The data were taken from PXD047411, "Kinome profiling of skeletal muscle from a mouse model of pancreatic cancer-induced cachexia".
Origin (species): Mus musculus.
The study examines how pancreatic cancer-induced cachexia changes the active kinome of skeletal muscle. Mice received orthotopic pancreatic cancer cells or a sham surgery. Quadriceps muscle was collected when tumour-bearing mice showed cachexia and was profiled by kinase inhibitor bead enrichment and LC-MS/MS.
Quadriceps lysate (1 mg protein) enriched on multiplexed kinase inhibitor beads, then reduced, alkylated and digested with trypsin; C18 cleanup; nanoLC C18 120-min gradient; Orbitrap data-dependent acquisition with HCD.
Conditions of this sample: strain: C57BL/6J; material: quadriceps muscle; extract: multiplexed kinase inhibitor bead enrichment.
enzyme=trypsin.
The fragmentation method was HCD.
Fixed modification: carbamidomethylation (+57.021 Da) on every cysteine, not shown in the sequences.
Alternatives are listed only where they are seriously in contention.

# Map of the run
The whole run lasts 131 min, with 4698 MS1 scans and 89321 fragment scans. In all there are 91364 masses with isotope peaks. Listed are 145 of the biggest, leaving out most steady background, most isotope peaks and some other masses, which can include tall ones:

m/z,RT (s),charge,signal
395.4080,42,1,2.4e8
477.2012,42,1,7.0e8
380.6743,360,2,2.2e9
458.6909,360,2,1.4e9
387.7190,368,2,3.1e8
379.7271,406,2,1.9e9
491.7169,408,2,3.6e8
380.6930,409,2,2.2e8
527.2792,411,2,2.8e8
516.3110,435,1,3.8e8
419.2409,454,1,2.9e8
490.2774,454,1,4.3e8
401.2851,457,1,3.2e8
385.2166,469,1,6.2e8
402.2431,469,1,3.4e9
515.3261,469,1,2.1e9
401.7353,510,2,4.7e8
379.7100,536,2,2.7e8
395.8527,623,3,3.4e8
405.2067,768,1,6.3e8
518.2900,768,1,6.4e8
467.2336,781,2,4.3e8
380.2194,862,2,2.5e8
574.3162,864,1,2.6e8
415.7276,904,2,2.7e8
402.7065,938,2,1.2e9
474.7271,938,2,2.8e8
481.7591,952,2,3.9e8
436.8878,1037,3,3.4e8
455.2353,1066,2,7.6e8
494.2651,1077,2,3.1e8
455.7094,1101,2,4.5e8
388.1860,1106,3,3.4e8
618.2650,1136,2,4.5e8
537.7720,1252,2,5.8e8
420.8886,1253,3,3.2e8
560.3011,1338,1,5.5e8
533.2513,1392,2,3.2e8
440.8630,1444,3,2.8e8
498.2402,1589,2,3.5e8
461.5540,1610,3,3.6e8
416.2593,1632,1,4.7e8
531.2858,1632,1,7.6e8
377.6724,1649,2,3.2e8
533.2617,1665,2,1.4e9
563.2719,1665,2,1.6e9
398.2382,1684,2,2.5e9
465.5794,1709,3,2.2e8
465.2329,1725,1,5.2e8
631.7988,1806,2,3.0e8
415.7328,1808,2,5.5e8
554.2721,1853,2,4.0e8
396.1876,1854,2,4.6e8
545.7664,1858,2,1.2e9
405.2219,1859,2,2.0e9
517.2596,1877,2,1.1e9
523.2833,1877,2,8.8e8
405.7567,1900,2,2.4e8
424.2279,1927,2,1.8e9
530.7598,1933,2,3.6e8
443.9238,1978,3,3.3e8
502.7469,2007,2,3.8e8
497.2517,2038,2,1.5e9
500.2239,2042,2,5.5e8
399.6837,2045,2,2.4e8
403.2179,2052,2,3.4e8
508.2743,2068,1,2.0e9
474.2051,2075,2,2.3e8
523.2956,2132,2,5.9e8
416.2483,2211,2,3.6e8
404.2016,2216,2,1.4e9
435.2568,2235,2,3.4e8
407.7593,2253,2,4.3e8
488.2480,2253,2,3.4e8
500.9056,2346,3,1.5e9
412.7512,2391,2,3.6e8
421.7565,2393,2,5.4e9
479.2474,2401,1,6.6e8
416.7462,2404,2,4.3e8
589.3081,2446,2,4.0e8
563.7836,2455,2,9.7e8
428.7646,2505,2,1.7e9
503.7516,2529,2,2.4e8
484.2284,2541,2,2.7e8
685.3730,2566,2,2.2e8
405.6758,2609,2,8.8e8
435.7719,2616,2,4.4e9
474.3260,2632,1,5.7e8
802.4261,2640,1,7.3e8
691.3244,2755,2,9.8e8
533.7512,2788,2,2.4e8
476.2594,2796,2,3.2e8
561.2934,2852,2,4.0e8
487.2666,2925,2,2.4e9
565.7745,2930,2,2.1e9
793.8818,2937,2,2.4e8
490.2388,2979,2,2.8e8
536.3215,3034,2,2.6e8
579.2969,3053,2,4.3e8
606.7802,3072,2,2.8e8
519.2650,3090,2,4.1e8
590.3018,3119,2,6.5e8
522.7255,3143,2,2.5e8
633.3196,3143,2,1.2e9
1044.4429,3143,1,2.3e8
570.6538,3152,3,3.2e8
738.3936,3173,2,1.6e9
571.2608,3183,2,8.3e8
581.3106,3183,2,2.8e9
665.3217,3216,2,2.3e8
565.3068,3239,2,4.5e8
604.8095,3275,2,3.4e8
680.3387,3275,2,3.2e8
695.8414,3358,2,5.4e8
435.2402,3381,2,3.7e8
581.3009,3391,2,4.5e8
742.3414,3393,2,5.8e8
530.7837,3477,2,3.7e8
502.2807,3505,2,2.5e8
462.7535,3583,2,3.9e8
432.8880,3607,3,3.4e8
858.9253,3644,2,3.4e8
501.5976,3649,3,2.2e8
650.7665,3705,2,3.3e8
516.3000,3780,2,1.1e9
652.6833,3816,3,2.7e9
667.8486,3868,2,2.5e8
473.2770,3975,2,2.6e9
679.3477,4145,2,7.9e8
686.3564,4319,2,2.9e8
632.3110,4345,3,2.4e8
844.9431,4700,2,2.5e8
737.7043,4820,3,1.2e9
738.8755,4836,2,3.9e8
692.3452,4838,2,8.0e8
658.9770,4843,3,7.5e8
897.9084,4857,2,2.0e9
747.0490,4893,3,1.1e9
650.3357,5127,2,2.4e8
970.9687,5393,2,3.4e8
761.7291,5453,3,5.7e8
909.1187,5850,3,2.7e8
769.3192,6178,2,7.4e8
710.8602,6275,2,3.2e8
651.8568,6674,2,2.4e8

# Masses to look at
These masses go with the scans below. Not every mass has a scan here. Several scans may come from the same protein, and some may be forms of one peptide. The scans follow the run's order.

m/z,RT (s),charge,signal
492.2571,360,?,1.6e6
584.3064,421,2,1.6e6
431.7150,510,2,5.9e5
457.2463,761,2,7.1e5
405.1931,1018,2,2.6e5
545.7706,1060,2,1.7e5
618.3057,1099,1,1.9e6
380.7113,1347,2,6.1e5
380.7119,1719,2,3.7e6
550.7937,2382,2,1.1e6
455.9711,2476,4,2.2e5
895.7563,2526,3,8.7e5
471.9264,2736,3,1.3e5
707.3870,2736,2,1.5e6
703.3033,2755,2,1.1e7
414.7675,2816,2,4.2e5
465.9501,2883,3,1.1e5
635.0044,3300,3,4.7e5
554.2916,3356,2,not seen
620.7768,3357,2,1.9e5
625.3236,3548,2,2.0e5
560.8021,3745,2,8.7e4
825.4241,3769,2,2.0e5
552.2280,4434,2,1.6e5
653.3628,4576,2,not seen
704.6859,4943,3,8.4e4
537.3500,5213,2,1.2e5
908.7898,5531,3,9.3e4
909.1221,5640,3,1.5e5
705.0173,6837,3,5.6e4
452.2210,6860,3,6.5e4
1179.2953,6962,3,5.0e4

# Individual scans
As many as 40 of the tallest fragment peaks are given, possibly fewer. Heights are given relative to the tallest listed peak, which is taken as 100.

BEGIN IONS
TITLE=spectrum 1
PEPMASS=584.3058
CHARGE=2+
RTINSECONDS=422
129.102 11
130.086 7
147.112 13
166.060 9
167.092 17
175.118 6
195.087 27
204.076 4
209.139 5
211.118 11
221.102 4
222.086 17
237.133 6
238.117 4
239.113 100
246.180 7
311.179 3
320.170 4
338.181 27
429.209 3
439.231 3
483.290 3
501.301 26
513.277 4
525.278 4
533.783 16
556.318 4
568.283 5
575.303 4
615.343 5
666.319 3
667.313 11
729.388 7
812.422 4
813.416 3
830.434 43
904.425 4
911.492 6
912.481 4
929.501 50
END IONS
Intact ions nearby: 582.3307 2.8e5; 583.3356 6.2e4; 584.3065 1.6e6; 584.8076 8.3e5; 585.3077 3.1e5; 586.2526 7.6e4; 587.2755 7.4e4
Fragment matches:
  147.11 y1 +K
  246.18 y2 +V
  501.30 y5 +PGT
  615.34 y6 +N
  729.39 y7 +N
  830.43 y8 +T
  929.50 y9 +V
  533.78 y10++ +H
  239.11 b2 +TH
  338.18 b3 +V
  439.23 b4 +T
  667.31 b6 +NN
  129.10 y1-H2O
  130.09 y1-NH3
  483.29 y5-H2O
  812.42 y8-H2O
  911.49 y9-H2O
  912.48 y9-NH3
  221.10 b2-H2O
  320.17 b3-H2O
  904.43 b9-H2O
  211.12 a2
  575.30 prec-H2O++
  209.14 internal HV-CO
  237.13 internal HV
  429.21 internal VTNN
Top candidate: THVTNNPGTVK
Confidence in the match: firm
Lower-ranked matches: none found

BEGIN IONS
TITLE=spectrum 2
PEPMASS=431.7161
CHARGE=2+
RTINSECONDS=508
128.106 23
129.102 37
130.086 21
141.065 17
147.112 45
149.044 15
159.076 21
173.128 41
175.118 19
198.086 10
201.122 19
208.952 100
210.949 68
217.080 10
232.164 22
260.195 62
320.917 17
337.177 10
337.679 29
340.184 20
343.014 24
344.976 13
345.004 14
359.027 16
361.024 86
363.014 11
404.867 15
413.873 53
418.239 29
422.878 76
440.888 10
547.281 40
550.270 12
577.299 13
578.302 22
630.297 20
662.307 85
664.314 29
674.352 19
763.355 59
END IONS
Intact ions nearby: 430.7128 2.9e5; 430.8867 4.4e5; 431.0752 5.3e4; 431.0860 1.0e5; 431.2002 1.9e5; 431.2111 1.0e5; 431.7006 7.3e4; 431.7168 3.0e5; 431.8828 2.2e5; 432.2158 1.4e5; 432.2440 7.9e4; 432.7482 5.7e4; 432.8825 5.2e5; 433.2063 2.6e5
Fragment matches:
  175.12 y1 +R
  418.24 y4 +GSV
  547.28 y5 +E
  662.31 y6 +D
  763.36 y7 +T
  201.12 b2 +VT
  173.13 a2
Top candidate: VTDEGSVR
Confidence in the match: firm
Lower-ranked matches: none found

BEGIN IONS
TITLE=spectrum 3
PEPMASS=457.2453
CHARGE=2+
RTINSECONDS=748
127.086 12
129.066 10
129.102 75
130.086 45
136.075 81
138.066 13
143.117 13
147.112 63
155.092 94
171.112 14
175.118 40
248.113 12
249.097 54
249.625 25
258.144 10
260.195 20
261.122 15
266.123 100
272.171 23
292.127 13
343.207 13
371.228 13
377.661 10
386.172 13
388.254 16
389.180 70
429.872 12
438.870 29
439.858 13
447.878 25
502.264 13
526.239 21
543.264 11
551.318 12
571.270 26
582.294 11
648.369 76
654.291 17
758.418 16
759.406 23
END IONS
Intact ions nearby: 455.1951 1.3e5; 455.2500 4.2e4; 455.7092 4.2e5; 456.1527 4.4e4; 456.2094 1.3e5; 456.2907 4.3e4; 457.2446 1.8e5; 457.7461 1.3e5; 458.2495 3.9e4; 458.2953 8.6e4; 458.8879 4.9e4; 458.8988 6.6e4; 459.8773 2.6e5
Fragment matches:
  147.11 y1 +K
  260.20 y2 +L
  388.25 y3 +Q
  551.32 y4 +Y
  648.37 y5 +P
  266.12 b2 +HQ
  526.24 b4 +PY
  654.29 b5 +Q
  129.10 y1-H2O
  130.09 y1-NH3
  371.23 y3-NH3
  759.41 y6-NH3
  248.11 b2-H2O
  249.10 b2-NH3
  261.12 internal PY
  292.13 internal YQ
  389.18 internal QPY
  502.26 internal PYQL
  136.08 immonium Y
Top candidate: HQPYQLK
Confidence in the match: firm
Lower-ranked matches: none found

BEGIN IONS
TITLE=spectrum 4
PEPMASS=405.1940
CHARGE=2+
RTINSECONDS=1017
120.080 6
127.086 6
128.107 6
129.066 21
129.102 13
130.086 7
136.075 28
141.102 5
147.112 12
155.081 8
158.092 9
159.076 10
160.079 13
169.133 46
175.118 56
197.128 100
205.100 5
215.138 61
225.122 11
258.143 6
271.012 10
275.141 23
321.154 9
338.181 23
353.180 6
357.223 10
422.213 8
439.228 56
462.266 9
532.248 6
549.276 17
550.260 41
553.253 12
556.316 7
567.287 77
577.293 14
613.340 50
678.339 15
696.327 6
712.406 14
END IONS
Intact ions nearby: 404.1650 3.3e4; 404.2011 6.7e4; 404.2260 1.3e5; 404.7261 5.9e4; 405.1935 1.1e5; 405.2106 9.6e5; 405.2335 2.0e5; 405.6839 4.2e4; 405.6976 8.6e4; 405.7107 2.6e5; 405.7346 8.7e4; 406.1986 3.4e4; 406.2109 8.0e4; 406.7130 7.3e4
Fragment matches:
  175.12 y1 +R
  462.27 y4 +SIS
  577.29 y5 +D
  678.34 y6 +T
  158.09 y1-NH3
  357.22 y3-H2O
  205.10 a2
Top candidate: MTDSISR
Confidence in the match: good
Lower-ranked matches: none found

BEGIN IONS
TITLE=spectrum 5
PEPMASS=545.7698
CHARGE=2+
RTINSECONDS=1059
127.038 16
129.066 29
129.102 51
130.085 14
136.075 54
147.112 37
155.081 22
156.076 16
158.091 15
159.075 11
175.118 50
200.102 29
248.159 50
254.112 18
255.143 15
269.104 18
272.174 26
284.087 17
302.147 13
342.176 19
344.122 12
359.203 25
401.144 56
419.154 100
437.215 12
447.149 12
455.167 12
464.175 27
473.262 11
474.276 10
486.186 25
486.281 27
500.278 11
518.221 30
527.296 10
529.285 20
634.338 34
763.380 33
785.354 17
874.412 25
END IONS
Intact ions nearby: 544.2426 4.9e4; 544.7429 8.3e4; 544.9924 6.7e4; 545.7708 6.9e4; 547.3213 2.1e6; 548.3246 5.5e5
Fragment matches:
  147.11 y1 +K
  248.16 y2 +T
  634.34 y6
  763.38 y7 +E
  129.07 b2 +GA
  200.10 b3 +A
  129.10 y1-H2O
  130.09 y1-NH3
  874.41 y8-NH3
  437.22 y8-H2O++
Top candidate: GAAQEGLDTTK
Confidence in the match: firm
Lower-ranked matches: none found

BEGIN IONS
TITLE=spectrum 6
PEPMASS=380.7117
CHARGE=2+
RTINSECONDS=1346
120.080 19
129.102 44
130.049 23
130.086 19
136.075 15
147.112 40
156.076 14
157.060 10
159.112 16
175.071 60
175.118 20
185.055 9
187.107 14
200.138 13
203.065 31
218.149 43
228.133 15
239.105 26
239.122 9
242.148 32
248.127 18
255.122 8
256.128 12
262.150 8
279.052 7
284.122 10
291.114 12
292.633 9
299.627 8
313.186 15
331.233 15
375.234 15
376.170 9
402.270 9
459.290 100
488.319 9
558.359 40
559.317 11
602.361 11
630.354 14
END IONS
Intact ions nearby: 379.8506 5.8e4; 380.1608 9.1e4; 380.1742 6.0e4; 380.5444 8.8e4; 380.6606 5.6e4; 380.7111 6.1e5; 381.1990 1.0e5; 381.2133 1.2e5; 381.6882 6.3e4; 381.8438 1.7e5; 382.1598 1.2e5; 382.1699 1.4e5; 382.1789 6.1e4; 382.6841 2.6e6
Fragment matches:
  147.11 y1 +K
  331.23 y3 +AL
  459.29 y4 +Q
  558.36 y5 +V
  203.07 b2 +DS
  129.10 y1-H2O
  130.09 y1-NH3
  185.06 b2-H2O
  284.12 b3-H2O
  175.07 a2
  313.19 internal QAL
Top candidate: DSVQALK
Confidence in the match: good
Lower-ranked matches: none found

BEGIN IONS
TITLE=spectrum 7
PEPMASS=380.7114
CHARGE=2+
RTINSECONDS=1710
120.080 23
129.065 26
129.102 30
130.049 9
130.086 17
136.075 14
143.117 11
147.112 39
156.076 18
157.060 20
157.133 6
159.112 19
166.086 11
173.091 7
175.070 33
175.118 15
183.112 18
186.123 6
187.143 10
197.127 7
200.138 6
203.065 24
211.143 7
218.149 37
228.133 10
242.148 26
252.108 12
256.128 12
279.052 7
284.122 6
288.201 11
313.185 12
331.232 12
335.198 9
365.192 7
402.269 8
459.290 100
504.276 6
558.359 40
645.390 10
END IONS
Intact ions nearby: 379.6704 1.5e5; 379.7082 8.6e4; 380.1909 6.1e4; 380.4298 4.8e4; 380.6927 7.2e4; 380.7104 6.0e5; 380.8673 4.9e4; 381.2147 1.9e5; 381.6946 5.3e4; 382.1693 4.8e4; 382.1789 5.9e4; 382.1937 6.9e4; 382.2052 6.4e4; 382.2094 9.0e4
The same precursor as scan 6, but 6 min later. Recurring here: scan 6's b2, y1, y3, y4 and y5.
Fragment matches:
  147.11 y1 +K
  331.23 y3 +AL
  459.29 y4 +Q
  558.36 y5 +V
  645.39 y6 +S
  203.07 b2 +DS
  129.10 y1-H2O
  130.09 y1-NH3
  284.12 b3-H2O
  175.07 a2
  200.14 internal VQ-CO
  228.13 internal VQ
  313.19 internal QAL
Top candidate: DSVQALK
Confidence in the match: good
Lower-ranked matches: none found

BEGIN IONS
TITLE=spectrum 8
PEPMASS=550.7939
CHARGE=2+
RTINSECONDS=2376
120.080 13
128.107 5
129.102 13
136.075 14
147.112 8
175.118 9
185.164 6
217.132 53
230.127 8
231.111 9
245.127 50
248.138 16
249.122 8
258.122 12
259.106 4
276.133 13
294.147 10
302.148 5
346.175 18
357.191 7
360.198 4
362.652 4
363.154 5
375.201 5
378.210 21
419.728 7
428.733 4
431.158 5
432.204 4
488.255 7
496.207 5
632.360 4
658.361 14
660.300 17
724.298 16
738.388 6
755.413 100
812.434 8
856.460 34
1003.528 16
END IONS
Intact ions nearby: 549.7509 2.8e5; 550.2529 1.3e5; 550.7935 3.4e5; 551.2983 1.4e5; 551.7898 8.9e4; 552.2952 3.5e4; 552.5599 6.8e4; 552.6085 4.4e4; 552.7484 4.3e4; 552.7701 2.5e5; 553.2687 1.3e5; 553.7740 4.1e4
Fragment matches:
  175.12 y1 +R
  360.20 y3 +GQ
  488.26 y4 +Q
  658.36 y6 +GL
  755.41 y7 +P
  378.21 y7++
  856.46 y8 +T
  428.73 y8++
  1003.53 y9 +F
  245.13 b2 +PF
  346.18 b3 +T
  738.39 y7-NH3
  419.73 y8-H2O++
  217.13 a2
  231.11 internal FT-H2O
  249.12 internal FT
  120.08 immonium F
Top candidate: PFTPGLQGQR
Confidence in the match: firm
Lower-ranked matches: none found

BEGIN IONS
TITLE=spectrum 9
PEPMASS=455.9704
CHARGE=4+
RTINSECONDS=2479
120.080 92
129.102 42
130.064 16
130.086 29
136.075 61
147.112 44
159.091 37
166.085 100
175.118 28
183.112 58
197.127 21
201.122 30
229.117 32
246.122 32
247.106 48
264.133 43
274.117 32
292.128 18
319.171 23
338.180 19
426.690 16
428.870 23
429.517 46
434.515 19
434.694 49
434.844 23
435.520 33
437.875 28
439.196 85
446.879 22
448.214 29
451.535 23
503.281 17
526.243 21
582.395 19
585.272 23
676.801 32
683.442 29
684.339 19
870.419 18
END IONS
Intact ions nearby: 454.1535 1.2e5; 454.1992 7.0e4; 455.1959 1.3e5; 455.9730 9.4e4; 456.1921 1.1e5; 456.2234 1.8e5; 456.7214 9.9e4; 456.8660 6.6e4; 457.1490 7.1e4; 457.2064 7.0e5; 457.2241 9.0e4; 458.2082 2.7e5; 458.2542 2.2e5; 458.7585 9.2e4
Fragment matches:
  175.12 y1 +R
  319.17 y3 +SG
  448.21 y4 +E
  585.27 y5 +H
  684.34 y6 +V
  870.42 y7 +W
  676.80 y11++
  451.54 y11+++
  338.18 b3-H2O
  159.09 immonium W
Top candidate: QVQLSEEHWVHESGR
Confidence in the match: firm
Lower-ranked matches: none found

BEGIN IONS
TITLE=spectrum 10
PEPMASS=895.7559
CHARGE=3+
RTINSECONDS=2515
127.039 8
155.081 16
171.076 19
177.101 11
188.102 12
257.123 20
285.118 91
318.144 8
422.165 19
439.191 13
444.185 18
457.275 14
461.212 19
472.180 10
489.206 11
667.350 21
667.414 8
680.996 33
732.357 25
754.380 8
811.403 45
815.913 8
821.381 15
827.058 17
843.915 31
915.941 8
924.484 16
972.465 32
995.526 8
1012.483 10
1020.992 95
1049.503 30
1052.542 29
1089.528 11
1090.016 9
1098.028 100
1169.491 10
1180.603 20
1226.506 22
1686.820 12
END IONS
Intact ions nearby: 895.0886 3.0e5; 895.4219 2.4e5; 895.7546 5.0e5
Fragment matches:
  1020.99 y25++
  1049.50 y26++ +G
  155.08 b2 +GP
  1686.82 b22
  843.92 b22++
  1012.48 y25-NH3++
  1098.03 y28-NH3++
Top candidate: GPGGGFGGGIGGGIGGGRGFGGGGFGGGYGGGGR isolated at M+1
Confidence in the match: tentative
Lower-ranked matches: none found

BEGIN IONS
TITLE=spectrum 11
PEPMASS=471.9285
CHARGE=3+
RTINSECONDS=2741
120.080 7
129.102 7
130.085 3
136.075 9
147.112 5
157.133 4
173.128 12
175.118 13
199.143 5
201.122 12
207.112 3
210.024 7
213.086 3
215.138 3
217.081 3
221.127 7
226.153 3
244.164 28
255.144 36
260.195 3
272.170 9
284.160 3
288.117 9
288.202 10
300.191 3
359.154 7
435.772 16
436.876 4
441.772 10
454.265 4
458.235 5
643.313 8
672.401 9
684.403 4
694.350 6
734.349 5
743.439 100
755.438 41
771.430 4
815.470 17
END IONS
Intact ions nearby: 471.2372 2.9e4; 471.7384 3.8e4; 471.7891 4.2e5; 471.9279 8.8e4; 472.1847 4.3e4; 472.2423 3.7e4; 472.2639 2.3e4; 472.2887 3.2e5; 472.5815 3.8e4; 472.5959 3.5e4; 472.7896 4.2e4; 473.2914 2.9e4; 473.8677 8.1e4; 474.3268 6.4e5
Fragment matches:
  175.12 y1 +R
  458.24 y4 +GPE
  643.31 y6 +GQ
  201.12 b2 +VT
  284.16 b3-H2O
  173.13 a2
Top candidate: VTTVVATVGQGPER
Confidence in the match: good
Lower-ranked matches: none found

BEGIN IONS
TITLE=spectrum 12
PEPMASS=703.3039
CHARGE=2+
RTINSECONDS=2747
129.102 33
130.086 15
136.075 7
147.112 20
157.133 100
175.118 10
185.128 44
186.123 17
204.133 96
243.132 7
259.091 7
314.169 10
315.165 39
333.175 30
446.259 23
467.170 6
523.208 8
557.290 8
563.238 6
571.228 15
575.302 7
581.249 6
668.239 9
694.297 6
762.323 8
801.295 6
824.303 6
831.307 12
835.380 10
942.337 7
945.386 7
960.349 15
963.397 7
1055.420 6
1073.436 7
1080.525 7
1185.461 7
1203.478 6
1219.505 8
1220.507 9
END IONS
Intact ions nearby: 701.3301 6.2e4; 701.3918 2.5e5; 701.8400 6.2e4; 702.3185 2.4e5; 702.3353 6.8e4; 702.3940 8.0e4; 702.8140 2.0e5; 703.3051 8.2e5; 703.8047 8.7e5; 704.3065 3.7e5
Fragment matches: none
Top candidate: no confident match

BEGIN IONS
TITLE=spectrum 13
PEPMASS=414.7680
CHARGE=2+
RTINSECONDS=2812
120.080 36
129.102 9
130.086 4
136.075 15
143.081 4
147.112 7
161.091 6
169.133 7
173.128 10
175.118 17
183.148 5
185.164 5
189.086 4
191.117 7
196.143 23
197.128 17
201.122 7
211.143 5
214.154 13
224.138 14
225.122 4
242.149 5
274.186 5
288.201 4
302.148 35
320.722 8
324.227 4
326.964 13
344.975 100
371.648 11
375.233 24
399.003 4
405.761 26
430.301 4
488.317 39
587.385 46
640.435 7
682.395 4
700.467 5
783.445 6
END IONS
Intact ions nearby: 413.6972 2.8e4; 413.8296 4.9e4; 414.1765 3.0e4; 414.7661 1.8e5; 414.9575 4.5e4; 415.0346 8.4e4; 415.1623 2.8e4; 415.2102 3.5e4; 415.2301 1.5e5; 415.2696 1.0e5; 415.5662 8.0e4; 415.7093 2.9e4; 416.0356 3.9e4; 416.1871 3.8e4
Fragment matches:
  175.12 y1 +R
  274.19 y2 +V
  375.23 y3 +T
  488.32 y4 +L
  587.39 y5 +V
  700.47 y6 +L
  242.15 b2 +QL
  224.14 b2-H2O
  225.12 b2-NH3
  214.15 a2
  405.76 prec-H2O++
Top candidate: QLVLTVR
Confidence in the match: firm
Lower-ranked matches: none found

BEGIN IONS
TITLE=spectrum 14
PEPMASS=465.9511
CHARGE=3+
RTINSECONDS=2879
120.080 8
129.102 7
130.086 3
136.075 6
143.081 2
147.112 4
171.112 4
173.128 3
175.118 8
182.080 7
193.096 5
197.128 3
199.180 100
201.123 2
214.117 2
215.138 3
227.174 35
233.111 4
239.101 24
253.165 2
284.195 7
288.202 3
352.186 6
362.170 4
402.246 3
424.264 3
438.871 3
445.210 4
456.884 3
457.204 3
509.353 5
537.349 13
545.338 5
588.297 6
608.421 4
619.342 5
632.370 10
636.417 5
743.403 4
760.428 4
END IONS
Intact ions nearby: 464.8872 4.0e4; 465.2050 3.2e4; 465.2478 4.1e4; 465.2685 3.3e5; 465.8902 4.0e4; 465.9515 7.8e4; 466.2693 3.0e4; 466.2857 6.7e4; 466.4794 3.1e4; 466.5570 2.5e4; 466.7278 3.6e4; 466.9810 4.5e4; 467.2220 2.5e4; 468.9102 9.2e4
Fragment matches:
  175.12 y1 +R
  288.20 y2 +I
  545.34 y5 +GSI
  632.37 y6 +S
  760.43 y7 +Q
  424.26 b4
  537.35 b5 +I
  636.42 b6 +V
  743.40 y7-NH3
  253.17 b2-NH3
  509.35 a5
  608.42 a6
Top candidate: LRPGIVQSGSIIR
Confidence in the match: firm
Lower-ranked matches: none found

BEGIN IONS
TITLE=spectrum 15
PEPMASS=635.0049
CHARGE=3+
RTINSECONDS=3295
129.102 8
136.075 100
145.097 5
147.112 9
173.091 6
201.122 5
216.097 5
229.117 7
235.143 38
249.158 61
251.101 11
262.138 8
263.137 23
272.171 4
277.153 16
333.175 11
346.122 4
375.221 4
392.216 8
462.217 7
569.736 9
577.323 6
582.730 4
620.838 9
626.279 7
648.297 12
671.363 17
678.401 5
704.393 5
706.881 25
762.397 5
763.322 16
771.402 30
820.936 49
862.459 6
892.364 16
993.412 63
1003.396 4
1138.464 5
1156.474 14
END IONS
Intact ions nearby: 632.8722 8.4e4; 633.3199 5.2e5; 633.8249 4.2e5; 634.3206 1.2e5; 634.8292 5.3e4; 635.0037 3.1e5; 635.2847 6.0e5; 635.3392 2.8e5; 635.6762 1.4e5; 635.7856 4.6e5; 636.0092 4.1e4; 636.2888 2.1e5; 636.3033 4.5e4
Fragment matches:
  272.17 y2 +PR
  577.32 y11++
  620.84 y12++ +S
  671.36 y13++ +T
  706.88 y14++ +A
  771.40 y15++ +E
  820.94 y16++ +V
  263.14 b2 +YV
  678.40 y6-NH3
  762.40 y15-H2O++
  235.14 a2
  145.10 internal AT-CO
  173.09 internal AT
  201.12 internal SL
  229.12 internal VE
  136.08 immonium Y
Top candidate: YVVEATSGSSLNPGLRPR
Confidence in the match: good
Lower-ranked matches: none found
Apparently also in the isolation window: LYTEDWEADK, charge 2, m/z 635.28; its peaks: y1 147.11, y2 262.14, b2 277.15, y3 333.18, y4 462.22, y5 648.30, y6 763.32, y7 892.36, y8 993.41, y9 1156.47

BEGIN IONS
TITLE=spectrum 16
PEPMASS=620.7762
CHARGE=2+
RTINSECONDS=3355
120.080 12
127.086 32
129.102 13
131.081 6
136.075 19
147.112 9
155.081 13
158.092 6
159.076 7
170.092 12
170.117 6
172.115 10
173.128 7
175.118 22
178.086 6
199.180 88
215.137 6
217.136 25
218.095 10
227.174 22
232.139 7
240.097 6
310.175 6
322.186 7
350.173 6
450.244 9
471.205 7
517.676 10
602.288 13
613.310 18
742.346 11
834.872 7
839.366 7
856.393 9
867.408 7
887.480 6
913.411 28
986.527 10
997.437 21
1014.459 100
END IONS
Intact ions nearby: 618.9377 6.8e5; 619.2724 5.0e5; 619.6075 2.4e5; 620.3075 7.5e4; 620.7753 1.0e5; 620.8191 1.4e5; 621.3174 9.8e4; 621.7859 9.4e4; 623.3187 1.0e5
Fragment matches:
  147.11 y1 +K
  310.18 y2 +Y
  867.41 y7
  129.10 y1-H2O
  218.10 a2
  136.08 immonium Y
Top candidate: NMQDVVEDYK
Confidence in the match: good
Lower-ranked matches: none found
Apparently also in the isolation window: LITGNEYQFR, charge 2, m/z 620.82; its peaks: y1 175.12, b2 227.17, y2 322.19, y3 450.24, y4 613.31, y5 742.35, y6 856.39, y7 913.41, y8 1014.46

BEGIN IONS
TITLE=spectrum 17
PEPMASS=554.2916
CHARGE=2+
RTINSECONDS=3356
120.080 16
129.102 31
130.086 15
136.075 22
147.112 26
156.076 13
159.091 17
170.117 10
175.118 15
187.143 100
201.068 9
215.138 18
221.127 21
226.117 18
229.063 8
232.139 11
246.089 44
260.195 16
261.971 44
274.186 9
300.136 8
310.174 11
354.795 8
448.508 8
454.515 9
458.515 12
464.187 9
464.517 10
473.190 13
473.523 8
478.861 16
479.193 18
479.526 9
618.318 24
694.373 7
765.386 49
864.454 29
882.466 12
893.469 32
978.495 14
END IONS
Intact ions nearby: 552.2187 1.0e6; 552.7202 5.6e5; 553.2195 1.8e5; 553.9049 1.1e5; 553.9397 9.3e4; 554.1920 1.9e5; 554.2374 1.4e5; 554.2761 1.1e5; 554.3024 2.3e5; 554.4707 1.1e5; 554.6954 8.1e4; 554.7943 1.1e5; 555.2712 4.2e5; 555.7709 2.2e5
Fragment matches:
  147.11 y1 +K
  310.17 y2 +Y
  882.47 y7
  226.12 b2 +PQ
  129.10 y1-H2O
  130.09 y1-NH3
  864.45 y7-H2O
  136.08 immonium Y
  159.09 immonium W
Top candidate: PQATITWYK
Confidence in the match: tentative
Lower-ranked matches: none found

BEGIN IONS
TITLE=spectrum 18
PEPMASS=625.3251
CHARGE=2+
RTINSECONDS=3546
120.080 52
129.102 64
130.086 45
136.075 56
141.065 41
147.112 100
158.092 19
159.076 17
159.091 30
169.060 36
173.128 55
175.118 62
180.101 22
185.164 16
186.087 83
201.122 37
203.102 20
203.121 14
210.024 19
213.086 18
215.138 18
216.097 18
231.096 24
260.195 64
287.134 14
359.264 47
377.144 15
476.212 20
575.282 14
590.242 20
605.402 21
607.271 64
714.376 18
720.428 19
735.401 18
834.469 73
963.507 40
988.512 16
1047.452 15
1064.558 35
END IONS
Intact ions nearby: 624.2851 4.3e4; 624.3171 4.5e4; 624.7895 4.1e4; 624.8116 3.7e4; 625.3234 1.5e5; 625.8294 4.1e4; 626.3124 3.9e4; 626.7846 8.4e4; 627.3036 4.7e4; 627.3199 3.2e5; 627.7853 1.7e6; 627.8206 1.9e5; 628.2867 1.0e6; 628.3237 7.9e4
Fragment matches:
  147.11 y1 +K
  260.20 y2 +L
  359.26 y3 +V
  605.40 y5 +FV
  720.43 y6 +D
  834.47 y7 +N
  963.51 y8 +E
  216.10 b2 +TN
  287.13 b3 +A
  129.10 y1-H2O
  130.09 y1-NH3
  377.14 internal NDF
  476.21 internal NDFV
  120.08 immonium F
Top candidate: TNAENDFVVLK
Confidence in the match: firm
Lower-ranked matches: none found

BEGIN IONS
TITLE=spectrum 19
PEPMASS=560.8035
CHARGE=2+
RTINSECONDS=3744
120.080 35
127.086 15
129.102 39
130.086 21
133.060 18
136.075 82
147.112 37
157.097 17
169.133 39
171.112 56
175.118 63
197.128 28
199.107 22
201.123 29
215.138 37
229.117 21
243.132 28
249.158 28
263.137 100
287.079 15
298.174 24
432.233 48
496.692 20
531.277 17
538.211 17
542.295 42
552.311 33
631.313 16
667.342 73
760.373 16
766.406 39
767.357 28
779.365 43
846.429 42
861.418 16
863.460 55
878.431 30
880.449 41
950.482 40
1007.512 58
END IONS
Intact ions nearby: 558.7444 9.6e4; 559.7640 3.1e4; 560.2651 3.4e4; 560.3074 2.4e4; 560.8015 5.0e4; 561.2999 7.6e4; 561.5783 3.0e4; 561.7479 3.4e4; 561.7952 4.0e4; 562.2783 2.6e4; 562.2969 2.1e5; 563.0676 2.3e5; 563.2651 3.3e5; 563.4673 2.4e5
Fragment matches:
  175.12 y1 +R
  552.31 y4 +LTY
  667.34 y5 +D
  766.41 y6 +V
  863.46 y7 +P
  432.23 y7++
  950.48 y8 +S
  1007.51 y9 +G
  171.11 b2 +IG
  846.43 y7-NH3
  169.13 internal PV-CO
  197.13 internal PV
  201.12 internal DL-CO
  215.14 internal LT
  229.12 internal DL
  136.08 immonium Y
Top candidate: IGSPVDLTYR
Confidence in the match: firm
Lower-ranked matches: none found

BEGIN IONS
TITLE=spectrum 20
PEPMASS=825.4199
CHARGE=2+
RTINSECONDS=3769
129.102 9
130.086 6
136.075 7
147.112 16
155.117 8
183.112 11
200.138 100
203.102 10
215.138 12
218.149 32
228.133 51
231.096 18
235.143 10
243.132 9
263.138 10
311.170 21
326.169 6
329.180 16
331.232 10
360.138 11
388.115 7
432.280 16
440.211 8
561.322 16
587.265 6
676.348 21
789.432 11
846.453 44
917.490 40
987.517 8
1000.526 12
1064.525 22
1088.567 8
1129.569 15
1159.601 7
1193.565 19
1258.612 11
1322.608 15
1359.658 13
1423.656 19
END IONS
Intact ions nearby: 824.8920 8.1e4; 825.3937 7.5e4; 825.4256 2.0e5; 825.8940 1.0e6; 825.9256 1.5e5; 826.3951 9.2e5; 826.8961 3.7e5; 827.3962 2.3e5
Fragment matches:
  987.52 y10
  1088.57 y11 +T
  1159.60 y12 +A
  263.14 b2 +YV
  235.14 a2
  136.08 immonium Y
Top candidate: YVVEATSGSSLNPGLR
Confidence in the match: fair
Lower-ranked matches: none found

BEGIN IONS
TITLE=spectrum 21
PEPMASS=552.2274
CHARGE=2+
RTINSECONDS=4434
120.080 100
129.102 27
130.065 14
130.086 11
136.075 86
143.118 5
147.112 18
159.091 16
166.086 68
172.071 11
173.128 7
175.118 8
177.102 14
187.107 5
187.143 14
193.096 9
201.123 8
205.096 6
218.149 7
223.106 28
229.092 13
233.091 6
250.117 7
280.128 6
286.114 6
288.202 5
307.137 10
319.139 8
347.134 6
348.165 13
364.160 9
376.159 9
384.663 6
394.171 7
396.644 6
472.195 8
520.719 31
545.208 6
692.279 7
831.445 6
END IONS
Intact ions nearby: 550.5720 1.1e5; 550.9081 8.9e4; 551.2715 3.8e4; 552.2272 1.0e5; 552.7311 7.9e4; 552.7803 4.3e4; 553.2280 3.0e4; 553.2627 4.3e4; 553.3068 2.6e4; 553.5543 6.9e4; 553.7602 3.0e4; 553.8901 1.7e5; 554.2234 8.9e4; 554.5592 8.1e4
Fragment matches:
  205.10 b2 +GF
  319.14 b4 +GG
  376.16 b5 +G
  172.07 y3-H2O
  177.10 a2
  348.17 a5
  229.09 internal GGGG
  120.08 immonium F
  136.08 immonium Y
Top candidate: GFGGGGFGGGYGGG
Confidence in the match: tentative
Lower-ranked matches: none found

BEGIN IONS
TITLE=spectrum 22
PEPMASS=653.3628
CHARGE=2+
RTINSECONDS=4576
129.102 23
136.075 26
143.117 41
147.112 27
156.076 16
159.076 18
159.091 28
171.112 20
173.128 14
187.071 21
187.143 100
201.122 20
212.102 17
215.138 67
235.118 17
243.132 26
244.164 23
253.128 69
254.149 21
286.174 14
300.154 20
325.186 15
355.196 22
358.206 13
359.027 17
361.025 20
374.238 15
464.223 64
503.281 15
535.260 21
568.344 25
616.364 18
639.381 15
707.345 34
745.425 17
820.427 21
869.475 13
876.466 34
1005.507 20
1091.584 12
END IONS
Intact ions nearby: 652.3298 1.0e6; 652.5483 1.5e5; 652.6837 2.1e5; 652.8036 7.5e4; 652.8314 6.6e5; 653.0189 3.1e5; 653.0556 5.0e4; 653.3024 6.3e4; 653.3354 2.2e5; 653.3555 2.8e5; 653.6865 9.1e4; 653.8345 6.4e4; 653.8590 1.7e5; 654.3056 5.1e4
Fragment matches:
  156.08 y1 +H
  253.13 y2 +P
  464.22 y4 +PN
  535.26 y5 +A
  707.35 y7 +TA
  820.43 y8 +L
  1091.58 y11 +ASL
  215.14 b2 +TI
  286.17 b3 +A
  235.12 y2-H2O
  355.20 b4-H2O
  187.14 a2
  159.08 internal AS
  173.13 internal SL-CO
  201.12 internal SL
  212.10 internal PN
Top candidate: TIASLLTAAPNPH
Confidence in the match: firm
Lower-ranked matches: none found

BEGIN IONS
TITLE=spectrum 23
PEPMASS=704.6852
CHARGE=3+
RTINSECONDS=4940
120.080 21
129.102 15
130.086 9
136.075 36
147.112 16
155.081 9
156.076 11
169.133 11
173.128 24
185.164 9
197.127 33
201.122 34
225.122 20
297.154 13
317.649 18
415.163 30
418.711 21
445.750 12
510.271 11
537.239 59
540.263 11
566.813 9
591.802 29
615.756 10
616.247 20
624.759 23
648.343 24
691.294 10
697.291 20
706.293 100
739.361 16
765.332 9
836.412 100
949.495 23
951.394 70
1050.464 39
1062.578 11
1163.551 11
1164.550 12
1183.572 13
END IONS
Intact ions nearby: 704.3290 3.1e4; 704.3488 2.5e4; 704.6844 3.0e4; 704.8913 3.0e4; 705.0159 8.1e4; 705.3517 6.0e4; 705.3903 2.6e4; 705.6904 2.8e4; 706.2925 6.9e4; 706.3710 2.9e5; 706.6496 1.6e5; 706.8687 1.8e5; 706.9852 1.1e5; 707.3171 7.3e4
Fragment matches:
  147.11 y1 +K
  540.26 y4 +YTE
  739.36 y7 +GAA
  836.41 y8 +P
  418.71 y8++
  949.50 y9 +L
  1062.58 y10 +I
  537.24 b6
  317.65 b7++ +P
  765.33 b8 +M
  951.39 b10 +AD
  1050.46 b11 +V
  1163.55 b12 +I
  129.10 y1-H2O
  130.09 y1-NH3
  155.08 internal PG
  297.15 internal PGAA
  415.16 internal PMAD
  136.08 immonium Y
  1164.55 b12 isotope
Top candidate: HGDVGAPMADVILPGAAYTEK
Confidence in the match: firm
Lower-ranked matches: none found

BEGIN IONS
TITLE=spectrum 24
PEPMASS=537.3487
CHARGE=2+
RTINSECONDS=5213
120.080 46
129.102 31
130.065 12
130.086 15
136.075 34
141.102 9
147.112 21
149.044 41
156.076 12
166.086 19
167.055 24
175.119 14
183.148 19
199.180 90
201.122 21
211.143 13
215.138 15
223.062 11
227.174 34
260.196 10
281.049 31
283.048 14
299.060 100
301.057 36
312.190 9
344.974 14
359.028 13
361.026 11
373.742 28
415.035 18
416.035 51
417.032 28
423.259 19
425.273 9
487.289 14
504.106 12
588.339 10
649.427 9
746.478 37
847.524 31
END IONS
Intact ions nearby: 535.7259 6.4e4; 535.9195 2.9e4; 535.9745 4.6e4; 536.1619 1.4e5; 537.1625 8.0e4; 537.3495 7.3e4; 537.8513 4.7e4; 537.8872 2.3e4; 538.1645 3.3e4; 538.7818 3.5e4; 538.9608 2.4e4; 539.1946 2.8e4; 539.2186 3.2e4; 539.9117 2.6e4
Fragment matches:
  147.11 y1 +K
  260.20 y2 +I
  423.26 y3 +Y
  649.43 y5 +II
  746.48 y6 +P
  373.74 y6++
  847.52 y7 +T
  227.17 b2 +LI
  425.27 b4 +TP
  129.10 y1-H2O
  130.09 y1-NH3
  199.18 a2
  312.19 internal ITP
  487.29 internal PIIY
  136.08 immonium Y
Top candidate: LITPIIYIK
Confidence in the match: firm
Lower-ranked matches: none found

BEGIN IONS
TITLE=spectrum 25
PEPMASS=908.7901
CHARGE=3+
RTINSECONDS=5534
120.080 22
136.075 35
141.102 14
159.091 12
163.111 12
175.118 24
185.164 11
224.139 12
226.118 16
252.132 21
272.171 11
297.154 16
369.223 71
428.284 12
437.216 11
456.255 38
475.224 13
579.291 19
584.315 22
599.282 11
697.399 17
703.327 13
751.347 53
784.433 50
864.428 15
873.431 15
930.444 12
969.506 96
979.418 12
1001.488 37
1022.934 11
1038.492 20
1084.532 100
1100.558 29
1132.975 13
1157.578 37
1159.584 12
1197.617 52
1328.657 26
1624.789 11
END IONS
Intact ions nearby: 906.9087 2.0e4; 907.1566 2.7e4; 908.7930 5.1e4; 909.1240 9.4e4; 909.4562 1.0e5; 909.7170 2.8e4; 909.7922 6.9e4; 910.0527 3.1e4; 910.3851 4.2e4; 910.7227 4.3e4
Fragment matches:
  175.12 y1 +R
  272.17 y2 +P
  369.22 y3 +P
  456.26 y4 +S
  584.32 y5 +Q
  697.40 y6 +L
  784.43 y7 +S
  969.51 y9 +GQ
  1084.53 y10 +N[Deamidated]
  1197.62 y11 +L
  1328.66 y12 +M
  1624.79 y16
  873.43 b9
  1001.49 b10 +Q
  1100.56 b11 +V
  1157.58 b12 +G
  226.12 internal GPA
  297.15 internal GPAA
  599.28 internal PAAMLN[Deamidated]
Top candidate: VASSSQELAQVGPAAMLN[Deamidated]GQSLQSPPR
Confidence in the match: firm
Lower-ranked matches: none found

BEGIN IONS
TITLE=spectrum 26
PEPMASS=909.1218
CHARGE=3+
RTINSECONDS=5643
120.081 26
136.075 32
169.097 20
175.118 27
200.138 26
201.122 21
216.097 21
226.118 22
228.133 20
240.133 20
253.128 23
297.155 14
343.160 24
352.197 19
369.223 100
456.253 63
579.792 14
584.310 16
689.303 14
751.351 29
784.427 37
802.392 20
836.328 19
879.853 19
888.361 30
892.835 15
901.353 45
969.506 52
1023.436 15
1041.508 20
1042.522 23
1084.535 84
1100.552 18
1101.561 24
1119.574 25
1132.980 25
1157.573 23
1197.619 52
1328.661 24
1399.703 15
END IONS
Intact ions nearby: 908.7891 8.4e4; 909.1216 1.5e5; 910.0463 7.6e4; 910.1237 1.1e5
Fragment matches:
  175.12 y1 +R
  369.22 y3 +PP
  456.25 y4 +S
  584.31 y5 +Q
  784.43 y7 +SL
  969.51 y9 +GQ
  1084.54 y10 +N[Deamidated]
  1197.62 y11 +L
  1328.66 y12 +M
  1399.70 y13 +A
  689.30 b7
  802.39 b8 +L
  1100.55 b11 +AQV
  1157.57 b12 +G
  352.20 y3-NH3
  240.13 b3-H2O
  169.10 internal PA
  200.14 internal QV-CO
  201.12 internal SL
  216.10 internal SQ
  226.12 internal GPA
  228.13 internal QV
  297.16 internal GPAA
  1101.56 b11 isotope
Top candidate: VASSSQELAQVGPAAMLN[Deamidated]GQSLQSPPR isolated at M+1
Confidence in the match: good
Lower-ranked matches: none found

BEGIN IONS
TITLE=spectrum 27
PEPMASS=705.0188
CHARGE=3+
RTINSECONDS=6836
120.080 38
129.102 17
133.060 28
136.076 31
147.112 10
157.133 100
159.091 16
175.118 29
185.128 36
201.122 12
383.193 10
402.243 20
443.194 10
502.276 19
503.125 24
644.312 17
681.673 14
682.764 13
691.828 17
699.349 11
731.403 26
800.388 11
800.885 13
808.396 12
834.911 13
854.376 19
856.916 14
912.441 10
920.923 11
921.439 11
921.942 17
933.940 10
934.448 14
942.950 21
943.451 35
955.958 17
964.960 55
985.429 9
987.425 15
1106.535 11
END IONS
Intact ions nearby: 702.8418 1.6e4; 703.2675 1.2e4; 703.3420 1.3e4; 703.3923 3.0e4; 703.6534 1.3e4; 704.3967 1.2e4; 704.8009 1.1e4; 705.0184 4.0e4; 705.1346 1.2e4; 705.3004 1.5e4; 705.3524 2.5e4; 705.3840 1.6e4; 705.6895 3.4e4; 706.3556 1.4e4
Fragment matches:
  175.12 y1 +R
  402.24 y3 +QV
  731.40 y6 +TLD
  800.39 y14++
  856.92 y15++ +I
  921.44 y16++ +E
  964.96 y17++ +S
  185.13 b2 +AL
  912.44 y16-H2O++
  955.96 y17-H2O++
  383.19 b4-H2O
  157.13 a2
  699.35 prec-NH3+++
  201.12 internal LS
  136.08 immonium Y
  800.89 y14++ isotope
  921.94 y16++ isotope
Top candidate: ALSEIAGITLPYDTLDQVR and a calcium ion in place of two protons (+37.947 Da), position not fixed by the fragments
Confidence in the match: tentative
Lower-ranked matches: none found

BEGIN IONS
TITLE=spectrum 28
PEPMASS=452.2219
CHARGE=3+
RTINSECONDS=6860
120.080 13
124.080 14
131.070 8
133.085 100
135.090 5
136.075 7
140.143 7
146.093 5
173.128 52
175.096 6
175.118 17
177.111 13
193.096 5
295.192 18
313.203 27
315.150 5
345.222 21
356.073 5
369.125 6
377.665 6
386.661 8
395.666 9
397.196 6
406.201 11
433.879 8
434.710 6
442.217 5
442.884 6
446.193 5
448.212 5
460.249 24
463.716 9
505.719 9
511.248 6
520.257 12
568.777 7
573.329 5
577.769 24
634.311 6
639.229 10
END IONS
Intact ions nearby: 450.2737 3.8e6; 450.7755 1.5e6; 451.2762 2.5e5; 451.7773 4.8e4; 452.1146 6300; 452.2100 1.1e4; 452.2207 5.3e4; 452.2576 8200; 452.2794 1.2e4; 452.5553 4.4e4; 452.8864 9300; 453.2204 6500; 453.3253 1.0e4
Fragment matches:
  175.12 y1 +R
  345.22 y3 +AV
  460.25 y4 +D
  573.33 y5 +I
  463.72 y8++ +D[Cation:Ca]SI
  520.26 y9++ +L
  577.77 y10++ +D
  634.31 y11++ +L
  511.25 y9-H2O++
  173.13 a2
Top candidate: SLDLDSIIDAVR, carrying a calcium ion in place of two protons (+37.947 Da) at an undetermined site
Confidence in the match: good
Lower-ranked matches: none found

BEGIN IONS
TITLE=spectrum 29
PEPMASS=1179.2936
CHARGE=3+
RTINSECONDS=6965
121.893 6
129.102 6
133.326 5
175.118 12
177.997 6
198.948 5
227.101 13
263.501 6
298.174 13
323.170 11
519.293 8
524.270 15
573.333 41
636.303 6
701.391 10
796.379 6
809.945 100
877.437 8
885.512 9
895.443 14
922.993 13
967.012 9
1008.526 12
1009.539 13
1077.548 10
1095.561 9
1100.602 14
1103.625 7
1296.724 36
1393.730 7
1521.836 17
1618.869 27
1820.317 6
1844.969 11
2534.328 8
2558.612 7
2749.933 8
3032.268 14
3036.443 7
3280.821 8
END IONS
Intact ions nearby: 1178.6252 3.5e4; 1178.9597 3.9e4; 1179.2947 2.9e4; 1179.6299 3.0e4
Fragment matches:
  175.12 y1 +R
  573.33 y5
  701.39 y6 +Q
  885.51 y8 +AL
  1100.60 y10 +SQ
  1296.72 y12 +PV
  1521.84 y15 +PGA
  1618.87 y16 +P
  809.95 y16++
  1844.97 y18 +PE
  922.99 y18++
  796.38 b8
  895.44 b9 +V
  1008.53 b10 +L
  1095.56 b11 +S
  877.44 b9-H2O
  1077.55 b11-H2O
  227.10 internal PE
  298.17 internal LSP
  323.17 internal PPGA
  519.29 internal PPGAPV
  524.27 internal PLSPE
Top candidate: SPSPGELQVLSPLSPLSPEPPGAPVSQALQPTSLR isolated at M+2
Confidence in the match: good
Lower-ranked matches: none found

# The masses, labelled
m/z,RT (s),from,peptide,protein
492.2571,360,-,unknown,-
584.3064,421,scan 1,THVTNNPGTVK,Pdlim5
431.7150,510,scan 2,VTDEGSVR,Synpo2l
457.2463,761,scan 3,HQPYQLK,Synpo2l
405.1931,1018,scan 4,MTDSISR,Ndufs1
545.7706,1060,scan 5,GAAQEGLDTTK,a variant or close relative of Plin4
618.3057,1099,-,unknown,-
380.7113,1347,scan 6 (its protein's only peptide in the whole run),DSVQALK,Clec11a (rests on one peptide)
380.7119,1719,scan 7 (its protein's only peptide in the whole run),DSVQALK,Clec11a (rests on one peptide)
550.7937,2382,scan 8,PFTPGLQGQR,Synpo2l
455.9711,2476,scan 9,QVQLSEEHWVHESGR,Hspg2
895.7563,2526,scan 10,GPGGGFGGGIGGGIGGGRGFGGGGFGGGYGGGGR isolated at M+1 (only a guess),"Krt77 (or a close relative), a contaminant, if the peptide is right"
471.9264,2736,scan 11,VTTVVATVGQGPER,Gsk3a
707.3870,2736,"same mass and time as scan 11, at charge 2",VTTVVATVGQGPER,Gsk3a
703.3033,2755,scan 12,unknown,-
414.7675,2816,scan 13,QLVLTVR,Synpo2l
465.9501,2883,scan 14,LRPGIVQSGSIIR,a variant or close relative of Hspg2
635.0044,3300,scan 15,YVVEATSGSSLNPGLRPR,Synpo2l
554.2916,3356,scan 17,PQATITWYK (uncertain),"a variant or close relative of Hspg2, if the peptide is right"
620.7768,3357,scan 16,NMQDVVEDYK,"Krt77 (or a close relative), a contaminant"
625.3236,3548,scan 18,TNAENDFVVLK,"Krt77 (or a close relative), a contaminant"
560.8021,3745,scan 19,IGSPVDLTYR,Ndufs1
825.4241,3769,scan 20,YVVEATSGSSLNPGLR (uncertain),"Synpo2l, if the peptide is right"
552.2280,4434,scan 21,GFGGGGFGGGYGGG (uncertain),"Krt77 (or a close relative), a contaminant, if the peptide is right"
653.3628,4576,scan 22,TIASLLTAAPNPH,Synpo2l
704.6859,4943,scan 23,HGDVGAPMADVILPGAAYTEK,Ndufs1
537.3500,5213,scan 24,LITPIIYIK,Gsk3a
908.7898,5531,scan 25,VASSSQELAQVGPAAMLN[Deamidated]GQSLQSPPR,Synpo2l
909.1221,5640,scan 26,VASSSQELAQVGPAAMLN[Deamidated]GQSLQSPPR isolated at M+1,Synpo2l
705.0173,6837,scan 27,"ALSEIAGITLPYDTLDQVR and a calcium ion in place of two protons (+37.947 Da), position not fixed by the fragments (only a guess)","Ndufs1, if the peptide is right"
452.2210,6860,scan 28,SLDLDSIIDAVR with a calcium ion in place of two protons (+37.947 Da); the site is not settled,"Krt77 (or a close relative), a contaminant"
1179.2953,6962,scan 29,SPSPGELQVLSPLSPLSPEPPGAPVSQALQPTSLR isolated at M+2,Synpo2l

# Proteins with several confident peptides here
- Scans 2, 3, 8, 13, 15, 22, 25, 26 and 29: 8 peptides of Synaptopodin 2-like protein (Synpo2l, Q8BWB1). These scans cover residues 76-82, 84-126, 276-288, 395-421, 467-476, 769-786 and 852-858 of its 975 residues. Scan 20 may belong here too.
- Scans 4, 19 and 23: 3 peptides of NADH-ubiquinone oxidoreductase 75 kDa subunit, mitochondrial (Ndufs1, Q91VD9). These scans cover residues 432-441, 572-592 and 696-702 of its 727 residues. Scan 27 may belong here too.
- Scans 9 and 14: 2 peptides of Basement membrane-specific heparan sulfate proteoglycan core protein (Hspg2, Q05793) or of its close relatives. Scan 17 may belong here too.
- Scans 11 and 24: 2 peptides of Glycogen synthase kinase-3 alpha (Gsk3a, Q2NL51). These scans cover residues 100-113 and 214-222 of its 490 residues.
- Scans 16, 18 and 28: 3 peptides of Keratin, type II cytoskeletal 1b (Krt77, Q6IFZ6), a common contaminant. These scans cover residues 245-254, 265-275 and 331-342 of its 572 residues. Scans 10 and 21 may belong here too.